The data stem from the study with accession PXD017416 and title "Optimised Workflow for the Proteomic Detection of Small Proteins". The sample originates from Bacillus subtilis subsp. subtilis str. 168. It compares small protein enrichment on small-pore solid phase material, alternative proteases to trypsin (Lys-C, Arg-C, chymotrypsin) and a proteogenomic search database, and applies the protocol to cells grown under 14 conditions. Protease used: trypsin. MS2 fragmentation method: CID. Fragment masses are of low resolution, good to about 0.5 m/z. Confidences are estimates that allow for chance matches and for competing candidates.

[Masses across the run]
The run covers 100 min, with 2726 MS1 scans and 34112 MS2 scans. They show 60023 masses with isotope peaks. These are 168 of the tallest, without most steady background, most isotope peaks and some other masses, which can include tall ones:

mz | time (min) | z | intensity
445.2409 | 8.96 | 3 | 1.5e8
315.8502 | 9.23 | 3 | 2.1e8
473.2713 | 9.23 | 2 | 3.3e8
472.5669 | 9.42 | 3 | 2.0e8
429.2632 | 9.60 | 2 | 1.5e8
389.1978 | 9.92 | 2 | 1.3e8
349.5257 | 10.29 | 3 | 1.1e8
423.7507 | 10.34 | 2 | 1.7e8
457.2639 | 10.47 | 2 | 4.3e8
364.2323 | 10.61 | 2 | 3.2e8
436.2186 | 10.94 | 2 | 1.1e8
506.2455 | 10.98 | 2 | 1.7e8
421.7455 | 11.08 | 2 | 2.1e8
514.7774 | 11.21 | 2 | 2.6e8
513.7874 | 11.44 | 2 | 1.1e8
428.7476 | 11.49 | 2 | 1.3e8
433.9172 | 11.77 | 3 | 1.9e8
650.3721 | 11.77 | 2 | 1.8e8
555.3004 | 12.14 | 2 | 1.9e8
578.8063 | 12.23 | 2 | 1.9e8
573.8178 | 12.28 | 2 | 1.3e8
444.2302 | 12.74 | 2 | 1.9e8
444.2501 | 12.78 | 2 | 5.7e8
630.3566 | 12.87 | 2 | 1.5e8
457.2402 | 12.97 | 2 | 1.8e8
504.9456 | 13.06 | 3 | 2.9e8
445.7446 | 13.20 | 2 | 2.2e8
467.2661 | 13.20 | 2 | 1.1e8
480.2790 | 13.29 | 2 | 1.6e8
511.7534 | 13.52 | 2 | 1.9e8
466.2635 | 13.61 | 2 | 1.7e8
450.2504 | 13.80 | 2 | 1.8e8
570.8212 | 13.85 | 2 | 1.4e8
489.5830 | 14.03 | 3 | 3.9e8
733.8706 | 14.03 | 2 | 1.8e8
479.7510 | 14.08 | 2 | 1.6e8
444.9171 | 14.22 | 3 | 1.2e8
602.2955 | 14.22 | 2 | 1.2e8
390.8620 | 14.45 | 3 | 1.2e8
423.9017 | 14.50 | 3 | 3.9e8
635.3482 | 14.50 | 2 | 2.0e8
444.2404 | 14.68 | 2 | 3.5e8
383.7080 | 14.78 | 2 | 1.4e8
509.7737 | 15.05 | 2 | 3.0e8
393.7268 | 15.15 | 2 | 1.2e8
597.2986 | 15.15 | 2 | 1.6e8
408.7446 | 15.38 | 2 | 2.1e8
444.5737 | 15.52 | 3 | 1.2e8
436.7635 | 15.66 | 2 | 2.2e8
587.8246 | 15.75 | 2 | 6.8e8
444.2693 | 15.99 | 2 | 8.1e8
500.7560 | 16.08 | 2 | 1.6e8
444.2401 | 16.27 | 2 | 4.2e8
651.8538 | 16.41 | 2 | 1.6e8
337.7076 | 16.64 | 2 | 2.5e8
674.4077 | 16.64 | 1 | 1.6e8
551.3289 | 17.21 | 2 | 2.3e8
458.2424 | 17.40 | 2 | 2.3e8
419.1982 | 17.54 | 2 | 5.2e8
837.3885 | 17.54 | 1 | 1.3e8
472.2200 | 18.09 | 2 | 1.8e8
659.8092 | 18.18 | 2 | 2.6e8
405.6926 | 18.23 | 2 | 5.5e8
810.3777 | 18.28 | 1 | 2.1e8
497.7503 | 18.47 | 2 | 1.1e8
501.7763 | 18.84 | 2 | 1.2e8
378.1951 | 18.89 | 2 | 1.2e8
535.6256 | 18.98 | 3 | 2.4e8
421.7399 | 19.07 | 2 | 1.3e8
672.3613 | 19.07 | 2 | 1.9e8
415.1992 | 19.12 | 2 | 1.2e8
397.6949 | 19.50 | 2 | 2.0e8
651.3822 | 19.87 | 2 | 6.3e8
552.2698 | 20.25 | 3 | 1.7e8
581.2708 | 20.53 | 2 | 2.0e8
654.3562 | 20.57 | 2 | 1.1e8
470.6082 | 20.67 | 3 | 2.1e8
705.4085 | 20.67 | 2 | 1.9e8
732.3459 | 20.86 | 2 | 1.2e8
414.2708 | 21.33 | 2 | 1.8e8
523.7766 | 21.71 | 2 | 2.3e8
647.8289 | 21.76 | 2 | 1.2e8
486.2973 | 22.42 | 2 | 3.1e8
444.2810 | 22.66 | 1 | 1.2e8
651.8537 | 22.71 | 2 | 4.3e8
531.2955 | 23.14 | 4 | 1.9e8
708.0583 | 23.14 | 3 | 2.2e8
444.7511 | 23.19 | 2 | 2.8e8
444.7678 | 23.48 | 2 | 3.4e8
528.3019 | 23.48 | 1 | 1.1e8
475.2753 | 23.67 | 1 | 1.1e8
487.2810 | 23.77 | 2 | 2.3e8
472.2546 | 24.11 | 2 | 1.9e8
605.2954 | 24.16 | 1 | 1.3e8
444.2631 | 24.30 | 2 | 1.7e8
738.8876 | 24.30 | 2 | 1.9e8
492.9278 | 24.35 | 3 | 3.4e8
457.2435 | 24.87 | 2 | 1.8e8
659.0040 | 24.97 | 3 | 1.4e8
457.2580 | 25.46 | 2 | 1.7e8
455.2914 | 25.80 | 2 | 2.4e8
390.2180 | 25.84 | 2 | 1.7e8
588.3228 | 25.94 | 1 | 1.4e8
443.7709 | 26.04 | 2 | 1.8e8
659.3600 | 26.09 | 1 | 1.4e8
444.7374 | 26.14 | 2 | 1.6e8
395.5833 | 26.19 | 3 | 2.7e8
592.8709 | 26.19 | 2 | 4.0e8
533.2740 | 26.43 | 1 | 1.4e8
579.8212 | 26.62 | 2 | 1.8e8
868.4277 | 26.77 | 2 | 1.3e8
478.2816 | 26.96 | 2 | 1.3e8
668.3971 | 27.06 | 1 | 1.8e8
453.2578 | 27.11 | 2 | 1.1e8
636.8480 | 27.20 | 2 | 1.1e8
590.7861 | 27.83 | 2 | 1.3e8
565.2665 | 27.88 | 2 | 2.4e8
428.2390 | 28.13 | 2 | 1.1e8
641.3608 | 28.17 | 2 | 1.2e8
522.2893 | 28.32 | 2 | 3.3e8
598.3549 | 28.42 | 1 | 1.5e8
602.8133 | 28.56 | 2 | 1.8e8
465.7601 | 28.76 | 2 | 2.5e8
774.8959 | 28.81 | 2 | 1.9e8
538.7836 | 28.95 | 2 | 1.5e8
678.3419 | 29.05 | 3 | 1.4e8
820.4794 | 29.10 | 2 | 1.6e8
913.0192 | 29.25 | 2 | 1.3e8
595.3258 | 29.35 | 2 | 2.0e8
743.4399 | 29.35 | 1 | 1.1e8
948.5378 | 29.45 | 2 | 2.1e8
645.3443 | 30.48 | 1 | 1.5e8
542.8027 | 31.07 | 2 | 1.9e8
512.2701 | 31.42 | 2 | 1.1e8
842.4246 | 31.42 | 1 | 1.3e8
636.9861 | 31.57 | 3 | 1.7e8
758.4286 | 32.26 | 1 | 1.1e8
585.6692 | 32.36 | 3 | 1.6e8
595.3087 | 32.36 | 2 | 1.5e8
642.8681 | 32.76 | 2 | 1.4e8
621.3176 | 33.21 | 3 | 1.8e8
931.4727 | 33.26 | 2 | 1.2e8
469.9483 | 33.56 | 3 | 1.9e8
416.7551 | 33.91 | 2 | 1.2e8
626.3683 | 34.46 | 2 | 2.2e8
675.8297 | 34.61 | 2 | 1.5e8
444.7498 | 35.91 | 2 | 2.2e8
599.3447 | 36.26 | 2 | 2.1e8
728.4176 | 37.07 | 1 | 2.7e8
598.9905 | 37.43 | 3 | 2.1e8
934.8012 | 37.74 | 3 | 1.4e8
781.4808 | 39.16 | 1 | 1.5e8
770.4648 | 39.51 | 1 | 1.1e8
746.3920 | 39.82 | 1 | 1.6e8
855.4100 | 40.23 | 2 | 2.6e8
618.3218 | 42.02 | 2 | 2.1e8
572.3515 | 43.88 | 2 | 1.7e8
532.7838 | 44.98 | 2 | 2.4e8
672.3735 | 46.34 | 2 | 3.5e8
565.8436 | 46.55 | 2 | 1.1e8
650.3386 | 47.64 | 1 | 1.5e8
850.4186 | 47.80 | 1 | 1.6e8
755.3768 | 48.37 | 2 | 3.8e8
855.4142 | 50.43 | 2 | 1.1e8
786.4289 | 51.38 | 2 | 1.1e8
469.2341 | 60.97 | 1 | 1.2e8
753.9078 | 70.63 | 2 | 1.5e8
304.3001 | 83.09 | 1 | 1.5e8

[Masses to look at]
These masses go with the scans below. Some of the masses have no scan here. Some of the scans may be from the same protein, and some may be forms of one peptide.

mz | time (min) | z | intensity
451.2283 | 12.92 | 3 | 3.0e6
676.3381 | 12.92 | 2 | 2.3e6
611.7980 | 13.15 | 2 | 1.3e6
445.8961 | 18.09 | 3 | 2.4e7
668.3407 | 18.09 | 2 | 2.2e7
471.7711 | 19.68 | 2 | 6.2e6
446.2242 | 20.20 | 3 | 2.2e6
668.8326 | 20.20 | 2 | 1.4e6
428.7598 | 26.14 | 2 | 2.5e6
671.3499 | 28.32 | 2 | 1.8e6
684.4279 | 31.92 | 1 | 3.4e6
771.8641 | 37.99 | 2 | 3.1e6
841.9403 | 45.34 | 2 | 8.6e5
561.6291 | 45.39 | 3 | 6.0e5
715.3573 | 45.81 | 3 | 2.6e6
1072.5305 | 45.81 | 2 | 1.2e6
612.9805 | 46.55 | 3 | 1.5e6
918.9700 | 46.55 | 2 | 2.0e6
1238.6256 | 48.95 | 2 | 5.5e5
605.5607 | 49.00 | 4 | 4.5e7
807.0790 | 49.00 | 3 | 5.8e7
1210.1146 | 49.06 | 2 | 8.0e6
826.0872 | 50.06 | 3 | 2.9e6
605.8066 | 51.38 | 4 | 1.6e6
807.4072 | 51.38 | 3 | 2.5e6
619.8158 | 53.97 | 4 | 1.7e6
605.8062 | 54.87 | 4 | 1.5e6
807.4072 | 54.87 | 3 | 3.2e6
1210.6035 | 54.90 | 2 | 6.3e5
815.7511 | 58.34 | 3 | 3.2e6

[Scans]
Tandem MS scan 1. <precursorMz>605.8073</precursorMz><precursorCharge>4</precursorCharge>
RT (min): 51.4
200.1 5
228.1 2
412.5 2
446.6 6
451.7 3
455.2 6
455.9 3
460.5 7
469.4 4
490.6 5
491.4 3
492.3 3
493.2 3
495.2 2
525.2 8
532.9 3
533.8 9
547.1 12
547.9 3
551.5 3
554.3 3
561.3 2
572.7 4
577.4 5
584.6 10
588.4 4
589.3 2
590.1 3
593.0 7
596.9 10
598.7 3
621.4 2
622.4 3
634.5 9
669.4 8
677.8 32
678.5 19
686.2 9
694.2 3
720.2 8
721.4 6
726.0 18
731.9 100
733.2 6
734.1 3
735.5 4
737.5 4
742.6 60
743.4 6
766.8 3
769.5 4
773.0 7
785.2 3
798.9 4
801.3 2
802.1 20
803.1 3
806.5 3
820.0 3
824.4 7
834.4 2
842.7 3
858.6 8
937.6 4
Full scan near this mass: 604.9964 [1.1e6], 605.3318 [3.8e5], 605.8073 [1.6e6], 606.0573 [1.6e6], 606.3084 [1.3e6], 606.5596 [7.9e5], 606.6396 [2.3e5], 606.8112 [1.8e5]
Explained peaks: 554.3 is y4, 669.4 is y5, 634.5 is y10²⁺, 742.6 is y12²⁺, 731.9 is y19³⁺, 228.1 is b2, 622.4 is b6, 824.4 is b8, 937.6 is b9, 533.8 is b10²⁺, 547.1 is b15³⁺, 726.0 is y19-H2O³⁺, 720.2 is b7-NH3, 677.8 is y11²⁺ or b13²⁺
Peptide: NIIHGSDSLESAEREIN(deam)IFFK (0.95)

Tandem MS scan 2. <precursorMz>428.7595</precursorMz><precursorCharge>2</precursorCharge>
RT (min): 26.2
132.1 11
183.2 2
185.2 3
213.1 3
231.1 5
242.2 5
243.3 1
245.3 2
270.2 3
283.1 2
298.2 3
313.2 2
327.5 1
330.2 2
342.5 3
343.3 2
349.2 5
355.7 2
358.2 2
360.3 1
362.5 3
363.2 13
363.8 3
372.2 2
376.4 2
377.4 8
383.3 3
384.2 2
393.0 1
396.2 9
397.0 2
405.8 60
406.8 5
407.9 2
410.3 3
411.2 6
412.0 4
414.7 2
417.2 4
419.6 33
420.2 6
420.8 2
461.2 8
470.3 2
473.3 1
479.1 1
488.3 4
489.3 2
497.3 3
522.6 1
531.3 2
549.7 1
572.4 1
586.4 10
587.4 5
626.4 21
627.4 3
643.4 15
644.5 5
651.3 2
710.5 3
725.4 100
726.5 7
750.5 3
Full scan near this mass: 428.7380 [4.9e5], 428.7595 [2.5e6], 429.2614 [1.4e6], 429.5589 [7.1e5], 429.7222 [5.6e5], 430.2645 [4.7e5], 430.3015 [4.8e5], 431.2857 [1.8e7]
Explained peaks: 132.1 is y1, 231.1 is y2, 461.2 is y4, 396.2 is b4, 497.3 is b5, 626.4 is b6, 725.4 is b7, 363.2 is b7²⁺, 213.1 is y2-H2O, 710.5 is y7-H2O, 419.6 is p-H2O²⁺, 397.0 is b4 M+1, 627.4 is b6 M+1, 726.5 is b7 M+1
Peptide: KGPITEVL (0.98)

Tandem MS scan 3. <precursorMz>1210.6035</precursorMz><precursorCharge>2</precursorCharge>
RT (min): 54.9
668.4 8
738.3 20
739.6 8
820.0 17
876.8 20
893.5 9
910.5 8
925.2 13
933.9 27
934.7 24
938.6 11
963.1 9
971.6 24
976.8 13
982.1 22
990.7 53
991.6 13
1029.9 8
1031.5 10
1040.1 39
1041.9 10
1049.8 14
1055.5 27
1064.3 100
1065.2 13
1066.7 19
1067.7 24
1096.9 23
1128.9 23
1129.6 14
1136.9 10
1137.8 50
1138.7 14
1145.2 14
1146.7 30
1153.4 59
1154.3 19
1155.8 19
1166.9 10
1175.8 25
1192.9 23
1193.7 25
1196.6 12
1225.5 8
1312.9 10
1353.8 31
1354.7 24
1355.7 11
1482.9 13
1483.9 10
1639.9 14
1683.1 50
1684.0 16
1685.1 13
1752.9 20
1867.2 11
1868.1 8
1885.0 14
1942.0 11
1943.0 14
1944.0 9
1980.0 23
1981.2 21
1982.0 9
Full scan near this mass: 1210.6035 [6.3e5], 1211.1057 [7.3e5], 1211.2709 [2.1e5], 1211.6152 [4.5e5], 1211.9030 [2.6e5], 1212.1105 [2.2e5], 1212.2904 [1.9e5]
Explained peaks: 668.4 is y5, 910.5 is y7, 1066.7 is y8, 1353.8 is y11, 1482.9 is y12, 1683.1 is y14, 1885.0 is y16, 1942.0 is y17, 971.6 is y17²⁺, 1040.1 is y18²⁺, 1096.9 is y19²⁺, 1153.4 is y20²⁺, 738.3 is b7, 938.6 is b9, 1067.7 is b10, 1225.5 is b12, 1639.9 is b15, 1752.9 is b16, 1980.0 is b18, 990.7 is b18²⁺, 1064.3 is b19²⁺, 1137.8 is b20²⁺, 893.5 is y7-NH3, 1483.9 is y12 M+1, 1684.0 is y14 M+1, 1943.0 is y17 M+1, 1981.2 is b18 M+1
Peptide: N(deam)IIHGSDSLESAEREINIFFK (0.95)

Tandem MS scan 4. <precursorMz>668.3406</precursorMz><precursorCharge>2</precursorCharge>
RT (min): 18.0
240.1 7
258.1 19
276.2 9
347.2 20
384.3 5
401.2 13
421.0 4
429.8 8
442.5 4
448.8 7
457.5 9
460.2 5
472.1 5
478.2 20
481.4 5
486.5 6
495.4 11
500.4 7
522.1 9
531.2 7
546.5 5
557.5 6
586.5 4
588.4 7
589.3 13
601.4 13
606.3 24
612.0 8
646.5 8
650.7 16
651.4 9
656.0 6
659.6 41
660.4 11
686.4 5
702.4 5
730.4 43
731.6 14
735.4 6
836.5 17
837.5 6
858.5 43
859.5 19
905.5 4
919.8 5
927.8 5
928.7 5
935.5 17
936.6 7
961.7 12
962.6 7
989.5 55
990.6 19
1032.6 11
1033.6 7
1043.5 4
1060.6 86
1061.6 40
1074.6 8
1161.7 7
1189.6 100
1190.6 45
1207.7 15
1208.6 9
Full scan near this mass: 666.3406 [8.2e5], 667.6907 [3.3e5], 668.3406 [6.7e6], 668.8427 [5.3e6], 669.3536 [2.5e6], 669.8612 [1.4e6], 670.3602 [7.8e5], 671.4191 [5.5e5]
Explained peaks: 276.2 is y2, 347.2 is y3, 478.2 is y4, 606.3 is y5, 735.4 is y6, 836.5 is y7, 935.5 is y8, 546.5 is y9²⁺, 612.0 is y10²⁺, 401.2 is b3, 500.4 is b4, 601.4 is b5, 730.4 is b6, 858.5 is b7, 429.8 is b7²⁺, 989.5 is b8, 495.4 is b8²⁺, 1060.6 is b9, 1189.6 is b10, 258.1 is y2-H2O, 460.2 is y4-H2O, 588.4 is y5-H2O, 589.3 is y5-NH3, 1074.6 is y9-NH3, 384.3 is b3-NH3, 1043.5 is b9-NH3, 702.4 is a6, 1032.6 is a9, 659.6 is p-H2O²⁺, 731.6 is b6 M+1, 837.5 is y7 M+1, 859.5 is b7 M+1, 936.6 is y8 M+1, 990.6 is b8 M+1, 1061.6 is b9 M+1, 1190.6 is b10 M+1
Peptide: LMRVTEQMAEK (0.99)

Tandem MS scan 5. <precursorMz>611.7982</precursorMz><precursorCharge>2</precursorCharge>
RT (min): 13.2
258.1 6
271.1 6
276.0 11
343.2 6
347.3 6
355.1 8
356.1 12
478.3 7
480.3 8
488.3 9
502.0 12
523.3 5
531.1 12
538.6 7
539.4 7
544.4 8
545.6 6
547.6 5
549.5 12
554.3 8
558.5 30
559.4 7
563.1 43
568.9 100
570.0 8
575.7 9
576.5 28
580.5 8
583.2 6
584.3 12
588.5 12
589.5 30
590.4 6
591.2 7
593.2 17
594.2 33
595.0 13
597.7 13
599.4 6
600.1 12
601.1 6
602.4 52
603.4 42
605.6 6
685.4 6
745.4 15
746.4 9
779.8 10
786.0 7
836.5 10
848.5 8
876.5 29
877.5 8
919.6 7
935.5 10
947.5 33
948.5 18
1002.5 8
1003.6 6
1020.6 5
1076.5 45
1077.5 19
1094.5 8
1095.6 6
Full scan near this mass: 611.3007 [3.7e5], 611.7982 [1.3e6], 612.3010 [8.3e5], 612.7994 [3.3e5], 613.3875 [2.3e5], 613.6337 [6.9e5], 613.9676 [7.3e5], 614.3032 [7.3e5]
Relative to scan 4, the neutral mass is about 113.08 Da lighter. Recurring here: scan 4's y3, y4, y7 and y8. Shifted by that mass: that scan's b5 to 488.3 (b4 here), b7 to 745.4 (b6 here), b8 to 876.5 (b7 here), b9 to 947.5 (b8 here), b10 to 1076.5 (b9 here).
Explained peaks: 347.3 is y3, 478.3 is y4, 836.5 is y7, 935.5 is y8, 488.3 is b4, 745.4 is b6, 876.5 is b7, 947.5 is b8, 1076.5 is b9, 258.1 is y2-H2O, 271.1 is b2-NH3, 599.4 is b5-H2O, 848.5 is a7, 919.6 is a8, 602.4 is p-H2O²⁺, 746.4 is b6 M+1, 877.5 is b7 M+1, 948.5 is b8 M+1, 1077.5 is b9 M+1
Peptide: MRVTEQMAEK (0.99)

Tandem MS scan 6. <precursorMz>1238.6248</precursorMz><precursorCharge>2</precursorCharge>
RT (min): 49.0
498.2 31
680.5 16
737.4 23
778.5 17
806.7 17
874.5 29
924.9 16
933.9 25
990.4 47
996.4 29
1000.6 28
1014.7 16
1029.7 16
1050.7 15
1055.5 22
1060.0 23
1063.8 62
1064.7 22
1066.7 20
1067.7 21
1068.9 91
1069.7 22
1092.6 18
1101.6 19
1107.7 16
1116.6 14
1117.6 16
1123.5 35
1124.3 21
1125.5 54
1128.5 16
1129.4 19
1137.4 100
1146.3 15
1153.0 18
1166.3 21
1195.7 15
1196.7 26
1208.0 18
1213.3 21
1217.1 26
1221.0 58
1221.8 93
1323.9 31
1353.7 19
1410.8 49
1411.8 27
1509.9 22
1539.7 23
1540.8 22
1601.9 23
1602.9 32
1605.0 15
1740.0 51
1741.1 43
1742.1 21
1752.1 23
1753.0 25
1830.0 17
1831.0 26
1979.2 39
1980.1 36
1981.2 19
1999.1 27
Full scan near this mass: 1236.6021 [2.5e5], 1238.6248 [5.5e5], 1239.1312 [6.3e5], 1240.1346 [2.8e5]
Explained peaks: nothing assigned
Peptide: unidentified

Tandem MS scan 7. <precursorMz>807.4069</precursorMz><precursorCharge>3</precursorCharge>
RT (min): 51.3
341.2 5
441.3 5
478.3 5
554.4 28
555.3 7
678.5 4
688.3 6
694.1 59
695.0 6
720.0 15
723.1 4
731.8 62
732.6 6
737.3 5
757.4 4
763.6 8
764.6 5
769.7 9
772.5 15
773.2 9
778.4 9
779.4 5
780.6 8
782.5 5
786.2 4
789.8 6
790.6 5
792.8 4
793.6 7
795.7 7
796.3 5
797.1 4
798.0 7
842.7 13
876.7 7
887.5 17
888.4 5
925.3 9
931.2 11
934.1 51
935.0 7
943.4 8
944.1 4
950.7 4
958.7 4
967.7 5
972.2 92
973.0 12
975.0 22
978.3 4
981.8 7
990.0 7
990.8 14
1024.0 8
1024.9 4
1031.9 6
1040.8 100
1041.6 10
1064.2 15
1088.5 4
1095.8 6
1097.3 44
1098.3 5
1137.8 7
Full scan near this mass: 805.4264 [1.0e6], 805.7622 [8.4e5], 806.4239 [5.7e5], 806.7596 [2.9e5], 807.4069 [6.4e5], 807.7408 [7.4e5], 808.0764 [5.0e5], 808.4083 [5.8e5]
The same neutral mass as scan 3, at another charge, but 4 min earlier. A modification may sit on another residue here, which would move the fragments between the two sites. The peaks in common include that scan's b18²⁺, b19²⁺ and y19²⁺.
Explained peaks: 441.3 is y3, 554.4 is y4, 782.5 is y6, 842.7 is y14²⁺, 943.4 is y16²⁺, 972.2 is y17²⁺, 1040.8 is y18²⁺, 694.1 is y18³⁺, 1097.3 is y19²⁺, 731.8 is y19³⁺, 769.7 is y20³⁺, 341.2 is b3, 478.3 is b4, 737.3 is b7, 876.7 is b16²⁺, 934.1 is b17²⁺, 990.8 is b18²⁺, 1064.2 is b19²⁺, 925.3 is b17-H2O²⁺ or b17-NH3²⁺, 555.3 is y4 M+1
Peptide: NIIHGSDSLESAEREIN(deam)IFFK (0.95)

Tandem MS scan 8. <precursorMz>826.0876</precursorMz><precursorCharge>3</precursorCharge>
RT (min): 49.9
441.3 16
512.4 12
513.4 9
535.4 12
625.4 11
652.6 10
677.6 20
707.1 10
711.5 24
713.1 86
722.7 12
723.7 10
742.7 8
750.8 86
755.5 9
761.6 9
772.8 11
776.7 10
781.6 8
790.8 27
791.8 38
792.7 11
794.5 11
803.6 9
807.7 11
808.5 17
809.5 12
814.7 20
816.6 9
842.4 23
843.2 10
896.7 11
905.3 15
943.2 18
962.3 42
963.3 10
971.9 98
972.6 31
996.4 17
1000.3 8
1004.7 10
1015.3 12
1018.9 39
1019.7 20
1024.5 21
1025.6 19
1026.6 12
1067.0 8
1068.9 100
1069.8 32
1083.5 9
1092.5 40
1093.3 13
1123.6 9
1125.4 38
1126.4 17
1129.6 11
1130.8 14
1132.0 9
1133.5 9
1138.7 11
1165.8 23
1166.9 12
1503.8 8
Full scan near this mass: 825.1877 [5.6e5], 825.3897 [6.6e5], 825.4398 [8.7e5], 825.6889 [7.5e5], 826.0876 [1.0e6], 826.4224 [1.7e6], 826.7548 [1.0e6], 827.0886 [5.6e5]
Against scan 7, this peptide measures about 56.04 Da heavier. The peaks in common include that scan's y3, y14²⁺, y16²⁺ and y17²⁺. Shifted by that mass, divided by the ion's charge: that scan's b17²⁺ to 962.3, b18²⁺ to 1018.9, b19²⁺ to 1092.5, y18²⁺ to 1068.9, y18³⁺ to 713.1.
Explained peaks: 441.3 is y3, 781.6 is y6, 677.6 is y11²⁺, 842.4 is y14²⁺, 943.2 is y16²⁺, 971.9 is y17²⁺, 1068.9 is y18²⁺, 713.1 is y18³⁺, 1125.4 is y19²⁺, 750.8 is y19³⁺, 535.4 is b4, 794.5 is b7, 1123.6 is b10, 905.3 is b16²⁺, 962.3 is b17²⁺, 1018.9 is b18²⁺, 1092.5 is b19²⁺, 1165.8 is b20²⁺
Peptide: NIIH(cam)GSDSLESAEREINIFFK (0.60); or NIIHGSD(cam)SLESAEREINIFFK (0.10); or something else (0.30)
Positional isomers that this scan does not fully resolve.

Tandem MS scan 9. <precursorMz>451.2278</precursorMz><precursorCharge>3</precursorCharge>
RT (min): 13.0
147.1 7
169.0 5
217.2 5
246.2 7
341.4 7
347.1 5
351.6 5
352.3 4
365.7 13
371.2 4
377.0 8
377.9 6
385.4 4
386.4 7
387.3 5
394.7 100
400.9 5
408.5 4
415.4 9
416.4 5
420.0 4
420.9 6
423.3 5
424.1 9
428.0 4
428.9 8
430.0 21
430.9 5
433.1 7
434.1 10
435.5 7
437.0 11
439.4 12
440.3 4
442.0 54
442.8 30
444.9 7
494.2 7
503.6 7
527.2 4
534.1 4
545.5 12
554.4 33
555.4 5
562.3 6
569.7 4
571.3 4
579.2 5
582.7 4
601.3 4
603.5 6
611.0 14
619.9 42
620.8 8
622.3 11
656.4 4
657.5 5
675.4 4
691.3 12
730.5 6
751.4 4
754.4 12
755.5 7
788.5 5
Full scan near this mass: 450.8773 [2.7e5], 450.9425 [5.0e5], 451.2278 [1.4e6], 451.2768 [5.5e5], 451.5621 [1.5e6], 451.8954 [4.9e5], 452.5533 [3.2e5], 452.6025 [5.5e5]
Compared with scan 4, the neutral mass is about 15.99 Da heavier. Recurring here: that scan's b5, b6, b7²⁺ and y3. Moved by the same mass, divided by the ion's charge: that scan's y4 to 494.2, y5 to 622.3, y6 to 751.4, y9²⁺ to 554.4, y10²⁺ to 619.9.
Explained peaks: 147.1 is y1, 347.1 is y3, 494.2 is y4, 622.3 is y5, 751.4 is y6, 554.4 is y9²⁺, 619.9 is y10²⁺, 601.3 is b5, 730.5 is b6, 365.7 is b6²⁺, 430.0 is b7²⁺, 611.0 is y10-H2O²⁺, 217.2 is a2
Peptide: LMRVTEQM(ox)AEK (0.99)

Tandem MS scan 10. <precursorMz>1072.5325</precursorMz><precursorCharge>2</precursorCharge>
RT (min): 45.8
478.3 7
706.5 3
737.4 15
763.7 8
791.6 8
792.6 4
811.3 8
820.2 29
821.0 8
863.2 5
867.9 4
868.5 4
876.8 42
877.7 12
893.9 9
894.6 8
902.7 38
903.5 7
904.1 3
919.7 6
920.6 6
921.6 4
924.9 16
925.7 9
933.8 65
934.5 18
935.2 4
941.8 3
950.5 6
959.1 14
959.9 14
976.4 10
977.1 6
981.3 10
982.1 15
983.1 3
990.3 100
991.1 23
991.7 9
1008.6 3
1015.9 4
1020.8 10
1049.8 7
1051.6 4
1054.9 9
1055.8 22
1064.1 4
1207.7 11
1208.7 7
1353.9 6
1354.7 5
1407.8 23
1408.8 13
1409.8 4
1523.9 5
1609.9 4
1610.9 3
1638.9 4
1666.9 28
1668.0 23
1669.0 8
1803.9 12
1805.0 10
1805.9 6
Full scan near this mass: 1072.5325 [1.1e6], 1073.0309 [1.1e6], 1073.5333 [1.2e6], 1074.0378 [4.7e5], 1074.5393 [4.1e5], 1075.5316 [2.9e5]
Compared with scan 7, the neutral mass is about 276.15 Da lighter. Recurring here: scan 7's b4, b7, b16²⁺ and b17²⁺. Shifted by that mass, divided by the ion's charge: scan 7's y18²⁺ to 902.7 (y16²⁺ here), y19²⁺ to 959.1 (y17²⁺ here).
Explained peaks: 791.6 is y6, 991.7 is y8, 1207.7 is y10, 1407.8 is y12, 1609.9 is y14, 1666.9 is y15, 1803.9 is y16, 902.7 is y16²⁺, 959.1 is y17²⁺, 478.3 is b4, 737.4 is b7, 1353.9 is b13, 1638.9 is b15, 820.2 is b15²⁺, 876.8 is b16²⁺, 933.8 is b17²⁺, 990.3 is b18²⁺, 792.6 is y6 M+1, 1208.7 is y10 M+1, 1354.7 is b13 M+1, 1408.8 is y12 M+1, 1668.0 is y15 M+1, 1805.0 is y16 M+1
Peptide: NIIHGSDSLESAEREINIF (0.99)

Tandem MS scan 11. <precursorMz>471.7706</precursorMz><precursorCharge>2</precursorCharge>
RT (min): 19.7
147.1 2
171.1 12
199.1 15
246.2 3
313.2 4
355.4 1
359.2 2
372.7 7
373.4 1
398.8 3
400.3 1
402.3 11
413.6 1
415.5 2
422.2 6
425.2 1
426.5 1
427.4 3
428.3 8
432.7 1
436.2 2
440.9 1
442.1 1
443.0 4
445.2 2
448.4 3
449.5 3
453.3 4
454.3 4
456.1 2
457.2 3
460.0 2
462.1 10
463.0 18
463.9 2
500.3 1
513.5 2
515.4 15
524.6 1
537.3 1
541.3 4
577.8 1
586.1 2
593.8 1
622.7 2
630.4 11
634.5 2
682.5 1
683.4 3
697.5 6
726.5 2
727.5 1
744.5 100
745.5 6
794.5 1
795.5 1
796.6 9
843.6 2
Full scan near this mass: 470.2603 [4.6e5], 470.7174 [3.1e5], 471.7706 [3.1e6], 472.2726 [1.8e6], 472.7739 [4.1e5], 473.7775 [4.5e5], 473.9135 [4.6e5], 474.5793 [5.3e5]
Explained peaks: 246.2 is y2, 402.3 is y3, 515.4 is y4, 630.4 is y5, 744.5 is y6, 372.7 is y6²⁺, 422.2 is y7²⁺, 199.1 is b2, 313.2 is b3, 428.3 is b4, 541.3 is b5, 697.5 is b6, 796.6 is b7, 398.8 is b7²⁺, 726.5 is y6-H2O, 171.1 is a2, 463.0 is p-H2O²⁺, 745.5 is y6 M+1
Peptide: VVNDIRVQ (0.99)

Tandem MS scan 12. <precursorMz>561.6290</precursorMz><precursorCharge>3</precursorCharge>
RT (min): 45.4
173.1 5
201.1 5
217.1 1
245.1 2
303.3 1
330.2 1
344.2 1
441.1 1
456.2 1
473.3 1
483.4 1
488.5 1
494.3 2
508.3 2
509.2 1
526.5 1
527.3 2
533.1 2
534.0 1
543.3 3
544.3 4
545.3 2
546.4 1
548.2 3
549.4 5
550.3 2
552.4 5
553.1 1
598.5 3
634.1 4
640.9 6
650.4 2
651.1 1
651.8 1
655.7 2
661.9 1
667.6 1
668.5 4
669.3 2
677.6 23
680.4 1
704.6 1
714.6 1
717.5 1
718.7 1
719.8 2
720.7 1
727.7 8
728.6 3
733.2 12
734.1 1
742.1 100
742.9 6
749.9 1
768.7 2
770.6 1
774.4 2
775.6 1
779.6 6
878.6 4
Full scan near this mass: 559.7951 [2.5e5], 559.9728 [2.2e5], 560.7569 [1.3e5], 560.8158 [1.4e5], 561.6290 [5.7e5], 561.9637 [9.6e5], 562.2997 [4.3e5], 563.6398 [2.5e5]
Explained peaks: 598.5 is y9²⁺, 634.1 is y10²⁺, 677.6 is y11²⁺, 742.1 is y12²⁺, 201.1 is b2, 733.2 is y12-H2O²⁺, 173.1 is a2
Peptide: SLESAEREINIFFK (0.99)

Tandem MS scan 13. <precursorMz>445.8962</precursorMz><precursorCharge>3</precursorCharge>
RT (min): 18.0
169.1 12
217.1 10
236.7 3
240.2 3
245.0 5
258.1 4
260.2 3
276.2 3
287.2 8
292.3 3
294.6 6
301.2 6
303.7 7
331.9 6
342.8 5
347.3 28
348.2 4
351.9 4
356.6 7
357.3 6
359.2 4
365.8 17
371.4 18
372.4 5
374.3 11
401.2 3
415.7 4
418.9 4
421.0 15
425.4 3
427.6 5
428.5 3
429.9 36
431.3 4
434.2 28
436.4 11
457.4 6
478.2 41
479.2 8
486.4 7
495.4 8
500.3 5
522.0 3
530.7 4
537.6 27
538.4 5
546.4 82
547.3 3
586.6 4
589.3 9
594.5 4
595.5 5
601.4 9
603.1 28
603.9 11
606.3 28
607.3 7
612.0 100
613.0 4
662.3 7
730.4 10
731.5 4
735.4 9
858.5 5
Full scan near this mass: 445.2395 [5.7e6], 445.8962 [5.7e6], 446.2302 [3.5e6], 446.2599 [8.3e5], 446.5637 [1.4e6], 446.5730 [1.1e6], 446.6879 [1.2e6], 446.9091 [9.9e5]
Same neutral mass as scan 4, in a different charge state and at about the same time. Recurring here: that scan's b8²⁺, y2, y3, y4, y5, y6, y9²⁺ and y10²⁺.
Explained peaks: 276.2 is y2, 347.3 is y3, 478.2 is y4, 606.3 is y5, 303.7 is y5²⁺, 735.4 is y6, 546.4 is y9²⁺, 612.0 is y10²⁺, 401.2 is b3, 500.3 is b4, 601.4 is b5, 301.2 is b5²⁺, 730.4 is b6, 365.8 is b6²⁺, 858.5 is b7, 429.9 is b7²⁺, 495.4 is b8²⁺, 595.5 is b10²⁺, 258.1 is y2-H2O, 589.3 is y5-NH3, 421.0 is b7-H2O²⁺, 217.1 is a2, 479.2 is y4 M+1, 607.3 is y5 M+1, 731.5 is b6 M+1
Peptide: LMRVTEQMAEK (0.99)

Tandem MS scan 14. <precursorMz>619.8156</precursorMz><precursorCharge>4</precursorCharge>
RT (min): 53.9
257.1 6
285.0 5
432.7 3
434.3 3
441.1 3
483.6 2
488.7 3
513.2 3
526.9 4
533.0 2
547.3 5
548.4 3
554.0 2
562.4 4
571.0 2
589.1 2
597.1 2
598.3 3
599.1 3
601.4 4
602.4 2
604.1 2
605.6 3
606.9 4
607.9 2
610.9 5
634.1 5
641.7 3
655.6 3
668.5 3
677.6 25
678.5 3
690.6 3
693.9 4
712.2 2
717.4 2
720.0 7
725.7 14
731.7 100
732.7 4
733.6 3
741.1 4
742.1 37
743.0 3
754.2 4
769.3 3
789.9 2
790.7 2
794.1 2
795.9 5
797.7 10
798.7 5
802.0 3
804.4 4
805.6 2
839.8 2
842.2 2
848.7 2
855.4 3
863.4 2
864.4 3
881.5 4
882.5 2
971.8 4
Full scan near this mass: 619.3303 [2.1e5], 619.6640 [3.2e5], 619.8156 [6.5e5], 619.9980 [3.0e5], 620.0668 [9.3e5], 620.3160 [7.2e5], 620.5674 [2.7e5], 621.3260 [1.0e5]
Explained peaks: nothing assigned
Peptide: none found

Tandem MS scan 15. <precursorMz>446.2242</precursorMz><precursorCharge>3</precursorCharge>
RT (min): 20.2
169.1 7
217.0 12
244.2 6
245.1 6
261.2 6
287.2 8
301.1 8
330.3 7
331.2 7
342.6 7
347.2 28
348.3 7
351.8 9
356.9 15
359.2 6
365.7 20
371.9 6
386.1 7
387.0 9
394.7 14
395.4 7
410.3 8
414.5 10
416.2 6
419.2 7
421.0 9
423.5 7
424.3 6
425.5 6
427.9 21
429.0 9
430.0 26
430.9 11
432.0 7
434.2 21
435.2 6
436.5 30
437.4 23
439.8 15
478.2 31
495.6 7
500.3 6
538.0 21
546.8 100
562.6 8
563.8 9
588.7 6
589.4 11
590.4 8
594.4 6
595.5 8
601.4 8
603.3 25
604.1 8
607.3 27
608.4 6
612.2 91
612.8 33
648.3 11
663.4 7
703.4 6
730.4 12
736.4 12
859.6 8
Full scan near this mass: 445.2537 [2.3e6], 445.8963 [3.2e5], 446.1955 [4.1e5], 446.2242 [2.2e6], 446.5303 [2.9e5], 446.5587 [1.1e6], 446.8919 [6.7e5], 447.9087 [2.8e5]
Relative to scan 13, this peptide measures about 0.98 Da heavier. Recurring here: that scan's b5, b5²⁺, b6, b6²⁺, y3, y4, y9²⁺ and y10²⁺.
Explained peaks: 347.2 is y3, 478.2 is y4, 607.3 is y5, 736.4 is y6, 419.2 is y7²⁺, 546.8 is y9²⁺, 612.2 is y10²⁺, 500.3 is b4, 601.4 is b5, 301.1 is b5²⁺, 730.4 is b6, 365.7 is b6²⁺, 859.6 is b7, 603.3 is y10-H2O²⁺, 356.9 is b6-H2O²⁺, 608.4 is y5 M+1
Peptide: LMRVTEQ(deam)MAEK (0.99)

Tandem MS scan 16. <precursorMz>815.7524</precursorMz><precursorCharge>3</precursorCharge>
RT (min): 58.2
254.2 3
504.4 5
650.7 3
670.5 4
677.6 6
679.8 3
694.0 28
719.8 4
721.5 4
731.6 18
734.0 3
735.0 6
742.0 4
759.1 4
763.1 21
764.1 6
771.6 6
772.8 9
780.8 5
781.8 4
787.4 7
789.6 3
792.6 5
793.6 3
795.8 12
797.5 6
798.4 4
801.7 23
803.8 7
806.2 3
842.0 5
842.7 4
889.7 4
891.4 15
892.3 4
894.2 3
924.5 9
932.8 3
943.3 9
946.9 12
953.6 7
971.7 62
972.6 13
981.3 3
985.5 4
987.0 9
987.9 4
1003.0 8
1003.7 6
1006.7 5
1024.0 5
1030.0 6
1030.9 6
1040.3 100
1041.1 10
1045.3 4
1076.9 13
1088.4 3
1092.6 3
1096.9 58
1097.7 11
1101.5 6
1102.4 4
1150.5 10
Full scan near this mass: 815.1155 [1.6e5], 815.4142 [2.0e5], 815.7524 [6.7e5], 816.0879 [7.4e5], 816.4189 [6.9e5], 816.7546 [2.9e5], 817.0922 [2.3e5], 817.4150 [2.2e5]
Against scan 7, the neutral mass is about 25.04 Da heavier. Recurring here: scan 7's y16²⁺, y17²⁺, y18²⁺, y18³⁺, y19²⁺ and y19³⁺. Shifted by that mass, divided by the ion's charge: that scan's b16²⁺ to 889.7, b17²⁺ to 946.9, b18²⁺ to 1003.0, b19²⁺ to 1076.9.
Explained peaks: 677.6 is y11²⁺, 742.0 is y12²⁺, 842.0 is y14²⁺, 943.3 is y16²⁺, 971.7 is y17²⁺, 1040.3 is y18²⁺, 694.0 is y18³⁺, 1096.9 is y19²⁺, 731.6 is y19³⁺, 254.2 is b2, 504.4 is b4, 1092.6 is b10, 889.7 is b16²⁺, 946.9 is b17²⁺, 1003.0 is b18²⁺, 1076.9 is b19²⁺, 1150.5 is b20²⁺, 763.1 is b7 or y20-H2O³⁺
Peptide: (+26)-NIIHGSDSLESAEREINIFFK (0.80); or something else (0.20)

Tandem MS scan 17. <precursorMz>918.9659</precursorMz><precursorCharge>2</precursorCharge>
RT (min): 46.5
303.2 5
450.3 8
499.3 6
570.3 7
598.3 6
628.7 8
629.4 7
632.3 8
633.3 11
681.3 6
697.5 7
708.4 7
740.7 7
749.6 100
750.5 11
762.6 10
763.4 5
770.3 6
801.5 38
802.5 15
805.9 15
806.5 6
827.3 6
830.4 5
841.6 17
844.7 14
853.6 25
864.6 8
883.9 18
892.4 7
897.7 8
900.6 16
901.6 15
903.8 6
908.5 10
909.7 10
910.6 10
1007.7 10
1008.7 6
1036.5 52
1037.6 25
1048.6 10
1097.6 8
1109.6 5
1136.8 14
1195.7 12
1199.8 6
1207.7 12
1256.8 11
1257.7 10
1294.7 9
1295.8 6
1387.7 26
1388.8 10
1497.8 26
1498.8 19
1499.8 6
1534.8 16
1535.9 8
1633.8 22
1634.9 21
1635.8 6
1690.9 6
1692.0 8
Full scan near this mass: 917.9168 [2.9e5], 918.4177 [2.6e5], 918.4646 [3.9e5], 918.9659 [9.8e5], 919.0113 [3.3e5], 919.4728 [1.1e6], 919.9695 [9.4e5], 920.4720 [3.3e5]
Explained peaks: 303.2 is y3, 450.3 is y4, 801.5 is y7, 1497.8 is y14, 749.6 is y14²⁺, 805.9 is y15²⁺, 841.6 is y16²⁺, 708.4 is b7, 864.6 is b8, 1036.5 is b10, 1199.8 is b11, 1256.8 is b12, 1387.7 is b13, 1534.8 is b14, 1633.8 is b15, 1690.9 is b16, 802.5 is y7 M+1, 1037.6 is b10 M+1, 1257.7 is b12 M+1, 1388.8 is b13 M+1, 1498.8 is y14 M+1, 1535.9 is b14 M+1, 1634.9 is b15 M+1
Peptide: (+26)-EALPGTIRGDYGMFVGK (0.85); or something else (0.15)

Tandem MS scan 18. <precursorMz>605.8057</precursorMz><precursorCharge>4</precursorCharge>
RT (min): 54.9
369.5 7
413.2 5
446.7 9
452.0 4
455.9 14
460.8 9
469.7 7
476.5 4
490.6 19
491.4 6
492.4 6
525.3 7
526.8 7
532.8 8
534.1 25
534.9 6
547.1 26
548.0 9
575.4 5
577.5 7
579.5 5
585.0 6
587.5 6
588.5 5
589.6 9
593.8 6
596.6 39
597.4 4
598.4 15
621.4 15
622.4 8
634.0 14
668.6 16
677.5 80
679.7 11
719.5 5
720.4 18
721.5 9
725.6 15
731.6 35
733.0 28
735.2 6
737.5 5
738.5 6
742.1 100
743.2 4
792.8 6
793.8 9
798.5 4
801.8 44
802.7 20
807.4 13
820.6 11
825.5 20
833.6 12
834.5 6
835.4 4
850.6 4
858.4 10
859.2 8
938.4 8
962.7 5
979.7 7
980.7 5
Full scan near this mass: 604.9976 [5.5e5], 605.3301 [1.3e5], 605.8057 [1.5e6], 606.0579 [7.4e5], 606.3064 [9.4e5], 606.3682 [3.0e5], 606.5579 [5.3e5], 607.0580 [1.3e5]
Relative to scan 12, the neutral mass is about 737.33 Da heavier. The peaks in common include scan 12's y9²⁺, y10²⁺, y11²⁺ and y12²⁺. Shifted by that mass: scan 12's b2 to 938.4 (b9 here).
Explained peaks: 455.9 is y7²⁺, 598.4 is y9²⁺, 634.0 is y10²⁺, 677.5 is y11²⁺, 742.1 is y12²⁺, 798.5 is y13²⁺, 731.6 is y19³⁺, 738.5 is b7, 825.5 is b8, 938.4 is b9, 820.6 is b15²⁺, 733.0 is y12-H2O²⁺, 720.4 is b7-H2O, 807.4 is b8-H2O, 534.1 is y8²⁺ or b10²⁺, 721.5 is b7-H2O M+1
Peptide: N(deam)IIHGSDSLESAEREINIFFK (0.90)

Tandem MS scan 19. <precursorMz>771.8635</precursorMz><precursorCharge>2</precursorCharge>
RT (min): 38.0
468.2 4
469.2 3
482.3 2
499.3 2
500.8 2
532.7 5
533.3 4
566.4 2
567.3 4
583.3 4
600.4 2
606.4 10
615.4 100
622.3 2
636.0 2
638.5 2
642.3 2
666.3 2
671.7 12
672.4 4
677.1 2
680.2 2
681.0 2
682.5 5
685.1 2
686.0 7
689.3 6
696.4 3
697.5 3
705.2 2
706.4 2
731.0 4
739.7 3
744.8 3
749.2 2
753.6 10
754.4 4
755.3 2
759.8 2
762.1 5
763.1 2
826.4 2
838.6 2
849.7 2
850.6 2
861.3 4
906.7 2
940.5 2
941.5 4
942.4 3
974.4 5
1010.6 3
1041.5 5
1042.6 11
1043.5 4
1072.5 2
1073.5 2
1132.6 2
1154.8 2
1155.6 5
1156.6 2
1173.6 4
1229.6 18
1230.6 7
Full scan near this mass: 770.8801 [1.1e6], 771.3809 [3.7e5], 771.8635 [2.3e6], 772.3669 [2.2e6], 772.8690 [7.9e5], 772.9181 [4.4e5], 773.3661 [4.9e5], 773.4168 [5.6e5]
Explained peaks: 533.3 is y4, 705.2 is y6, 861.3 is y7, 974.4 is y8, 1132.6 is y10, 1229.6 is y11, 615.4 is y11²⁺, 671.7 is y12²⁺, 468.2 is b5, 682.5 is b7, 838.6 is b8, 1010.6 is b10, 1173.6 is b11, 1230.6 is b12, 606.4 is y11-H2O²⁺, 1155.6 is b11-H2O
Peptide: EALPGTIRGDYGM(ox)F (0.99)

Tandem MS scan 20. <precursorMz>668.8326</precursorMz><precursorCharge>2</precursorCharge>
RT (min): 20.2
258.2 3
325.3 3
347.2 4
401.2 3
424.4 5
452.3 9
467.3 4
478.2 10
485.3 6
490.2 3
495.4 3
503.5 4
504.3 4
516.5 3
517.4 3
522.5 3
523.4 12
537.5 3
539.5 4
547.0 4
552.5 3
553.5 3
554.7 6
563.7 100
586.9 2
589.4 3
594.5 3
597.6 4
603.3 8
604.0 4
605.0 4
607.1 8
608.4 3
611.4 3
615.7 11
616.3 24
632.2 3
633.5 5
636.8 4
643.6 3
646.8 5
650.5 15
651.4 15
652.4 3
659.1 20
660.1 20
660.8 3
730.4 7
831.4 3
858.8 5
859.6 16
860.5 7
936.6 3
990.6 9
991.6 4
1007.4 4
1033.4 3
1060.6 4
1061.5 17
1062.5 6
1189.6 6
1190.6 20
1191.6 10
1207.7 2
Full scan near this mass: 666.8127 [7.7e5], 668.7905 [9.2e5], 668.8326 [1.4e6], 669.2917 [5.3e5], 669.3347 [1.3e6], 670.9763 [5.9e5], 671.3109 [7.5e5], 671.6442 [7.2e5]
Same neutral mass as scan 15, in a different charge state and at about the same time. The peaks in common include scan 15's b6, b7, y3 and y4.
Explained peaks: 347.2 is y3, 478.2 is y4, 936.6 is y8, 401.2 is b3, 730.4 is b6, 859.6 is b7, 990.6 is b8, 1061.5 is b9, 1190.6 is b10, 258.2 is y2-H2O, 831.4 is a7, 860.5 is b7 M+1, 991.6 is b8 M+1, 1062.5 is b9 M+1, 1191.6 is b10 M+1
Peptide: LMRVTEQ(deam)MAEK (0.99)

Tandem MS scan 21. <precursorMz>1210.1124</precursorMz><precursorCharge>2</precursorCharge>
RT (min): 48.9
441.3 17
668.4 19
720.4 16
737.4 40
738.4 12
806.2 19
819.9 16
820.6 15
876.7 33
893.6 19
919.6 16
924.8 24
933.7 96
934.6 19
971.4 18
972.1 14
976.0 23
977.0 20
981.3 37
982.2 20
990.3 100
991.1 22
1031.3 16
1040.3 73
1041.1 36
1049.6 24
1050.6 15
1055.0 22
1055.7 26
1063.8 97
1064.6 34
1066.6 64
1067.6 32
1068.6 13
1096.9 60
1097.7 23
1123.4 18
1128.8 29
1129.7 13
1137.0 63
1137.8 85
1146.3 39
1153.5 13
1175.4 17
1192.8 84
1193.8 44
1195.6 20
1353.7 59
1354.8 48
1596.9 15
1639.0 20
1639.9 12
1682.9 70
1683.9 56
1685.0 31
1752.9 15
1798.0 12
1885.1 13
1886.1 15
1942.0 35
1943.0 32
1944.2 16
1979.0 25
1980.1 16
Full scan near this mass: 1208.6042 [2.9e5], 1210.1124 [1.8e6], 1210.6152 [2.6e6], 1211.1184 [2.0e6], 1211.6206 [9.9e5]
Compared with scan 3, this peptide measures about 0.98 Da lighter. The peaks in common include that scan's y8, y11, y14, y16, y17, y17²⁺, y18²⁺ and y19²⁺.
Explained peaks: 441.3 is y3, 668.4 is y5, 1066.6 is y8, 1195.6 is y9, 1353.7 is y11, 1682.9 is y14, 1798.0 is y15, 1885.1 is y16, 1942.0 is y17, 971.4 is y17²⁺, 1040.3 is y18²⁺, 1096.9 is y19²⁺, 737.4 is b7, 819.9 is b15²⁺, 876.7 is b16²⁺, 933.7 is b17²⁺, 1979.0 is b18, 990.3 is b18²⁺, 1063.8 is b19²⁺, 1137.0 is b20²⁺, 893.6 is y7-NH3, 1049.6 is y8-NH3, 1031.3 is y18-H2O²⁺, 720.4 is b7-NH3, 919.6 is b9-H2O, 1153.5 is b11 or y20²⁺, 738.4 is b7 M+1, 1050.6 is y8-NH3 M+1, 1067.6 is y8 M+1, 1354.8 is y11 M+1, 1683.9 is y14 M+1, 1886.1 is y16 M+1, 1943.0 is y17 M+1, 1980.1 is b18 M+1
Peptide: NIIHGSDSLESAEREINIFFK (0.99)

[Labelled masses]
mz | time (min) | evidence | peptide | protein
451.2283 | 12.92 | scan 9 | LMRVTEQM(ox)AEK | ndk
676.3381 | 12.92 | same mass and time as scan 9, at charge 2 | LMRVTEQM(ox)AEK | ndk
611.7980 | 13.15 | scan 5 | MRVTEQMAEK | ndk
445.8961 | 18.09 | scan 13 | LMRVTEQMAEK | ndk
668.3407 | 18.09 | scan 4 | LMRVTEQMAEK | ndk
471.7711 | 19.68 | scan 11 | VVNDIRVQ | pheS
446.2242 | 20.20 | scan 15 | LMRVTEQ(deam)MAEK | ndk
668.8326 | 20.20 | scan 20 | LMRVTEQ(deam)MAEK | ndk
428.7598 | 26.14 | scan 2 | KGPITEVL | pheS
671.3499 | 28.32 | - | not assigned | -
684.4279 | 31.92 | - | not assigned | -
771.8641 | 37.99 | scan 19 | EALPGTIRGDYGM(ox)F | ndk
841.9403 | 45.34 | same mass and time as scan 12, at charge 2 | SLESAEREINIFFK | ndk
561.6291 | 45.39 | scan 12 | SLESAEREINIFFK | ndk
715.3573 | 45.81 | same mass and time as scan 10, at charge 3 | NIIHGSDSLESAEREINIF | ndk
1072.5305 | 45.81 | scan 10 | NIIHGSDSLESAEREINIF | ndk
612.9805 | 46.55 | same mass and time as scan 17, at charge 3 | (+26)-EALPGTIRGDYGMFVGK | ndk
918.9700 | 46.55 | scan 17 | (+26)-EALPGTIRGDYGMFVGK | ndk
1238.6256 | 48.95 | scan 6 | not assigned | -
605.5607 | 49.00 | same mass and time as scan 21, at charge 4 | NIIHGSDSLESAEREINIFFK | ndk
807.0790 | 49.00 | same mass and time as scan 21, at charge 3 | NIIHGSDSLESAEREINIFFK | ndk
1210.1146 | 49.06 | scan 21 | NIIHGSDSLESAEREINIFFK | ndk
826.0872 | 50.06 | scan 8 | NIIH(cam)GSDSLESAEREINIFFK (uncertain) | ndk, if the peptide is right
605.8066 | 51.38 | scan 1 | NIIHGSDSLESAEREIN(deam)IFFK | ndk
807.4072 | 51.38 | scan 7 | NIIHGSDSLESAEREIN(deam)IFFK | ndk
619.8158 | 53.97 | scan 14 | not assigned | -
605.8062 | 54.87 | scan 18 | N(deam)IIHGSDSLESAEREINIFFK | ndk
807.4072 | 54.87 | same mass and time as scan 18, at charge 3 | N(deam)IIHGSDSLESAEREINIFFK | ndk
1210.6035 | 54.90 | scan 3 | N(deam)IIHGSDSLESAEREINIFFK | ndk
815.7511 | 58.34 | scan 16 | (+26)-NIIHGSDSLESAEREINIFFK (uncertain) | ndk, if the peptide is right

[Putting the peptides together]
- Scans 1, 3, 4, 5, 7, 9, 10, 12, 13, 15, 17, 18, 19, 20 and 21: 7 peptides of Nucleoside diphosphate kinase (ndk, P31103). These scans cover residues 38-48 and 96-133 of its 149 residues. Scans 8 and 16 may belong here too.
- Scans 2 and 11: 2 peptides of Phenylalanine--tRNA ligase alpha subunit (pheS, P17921). These scans cover residues 24-31 and 36-43 of its 344 residues.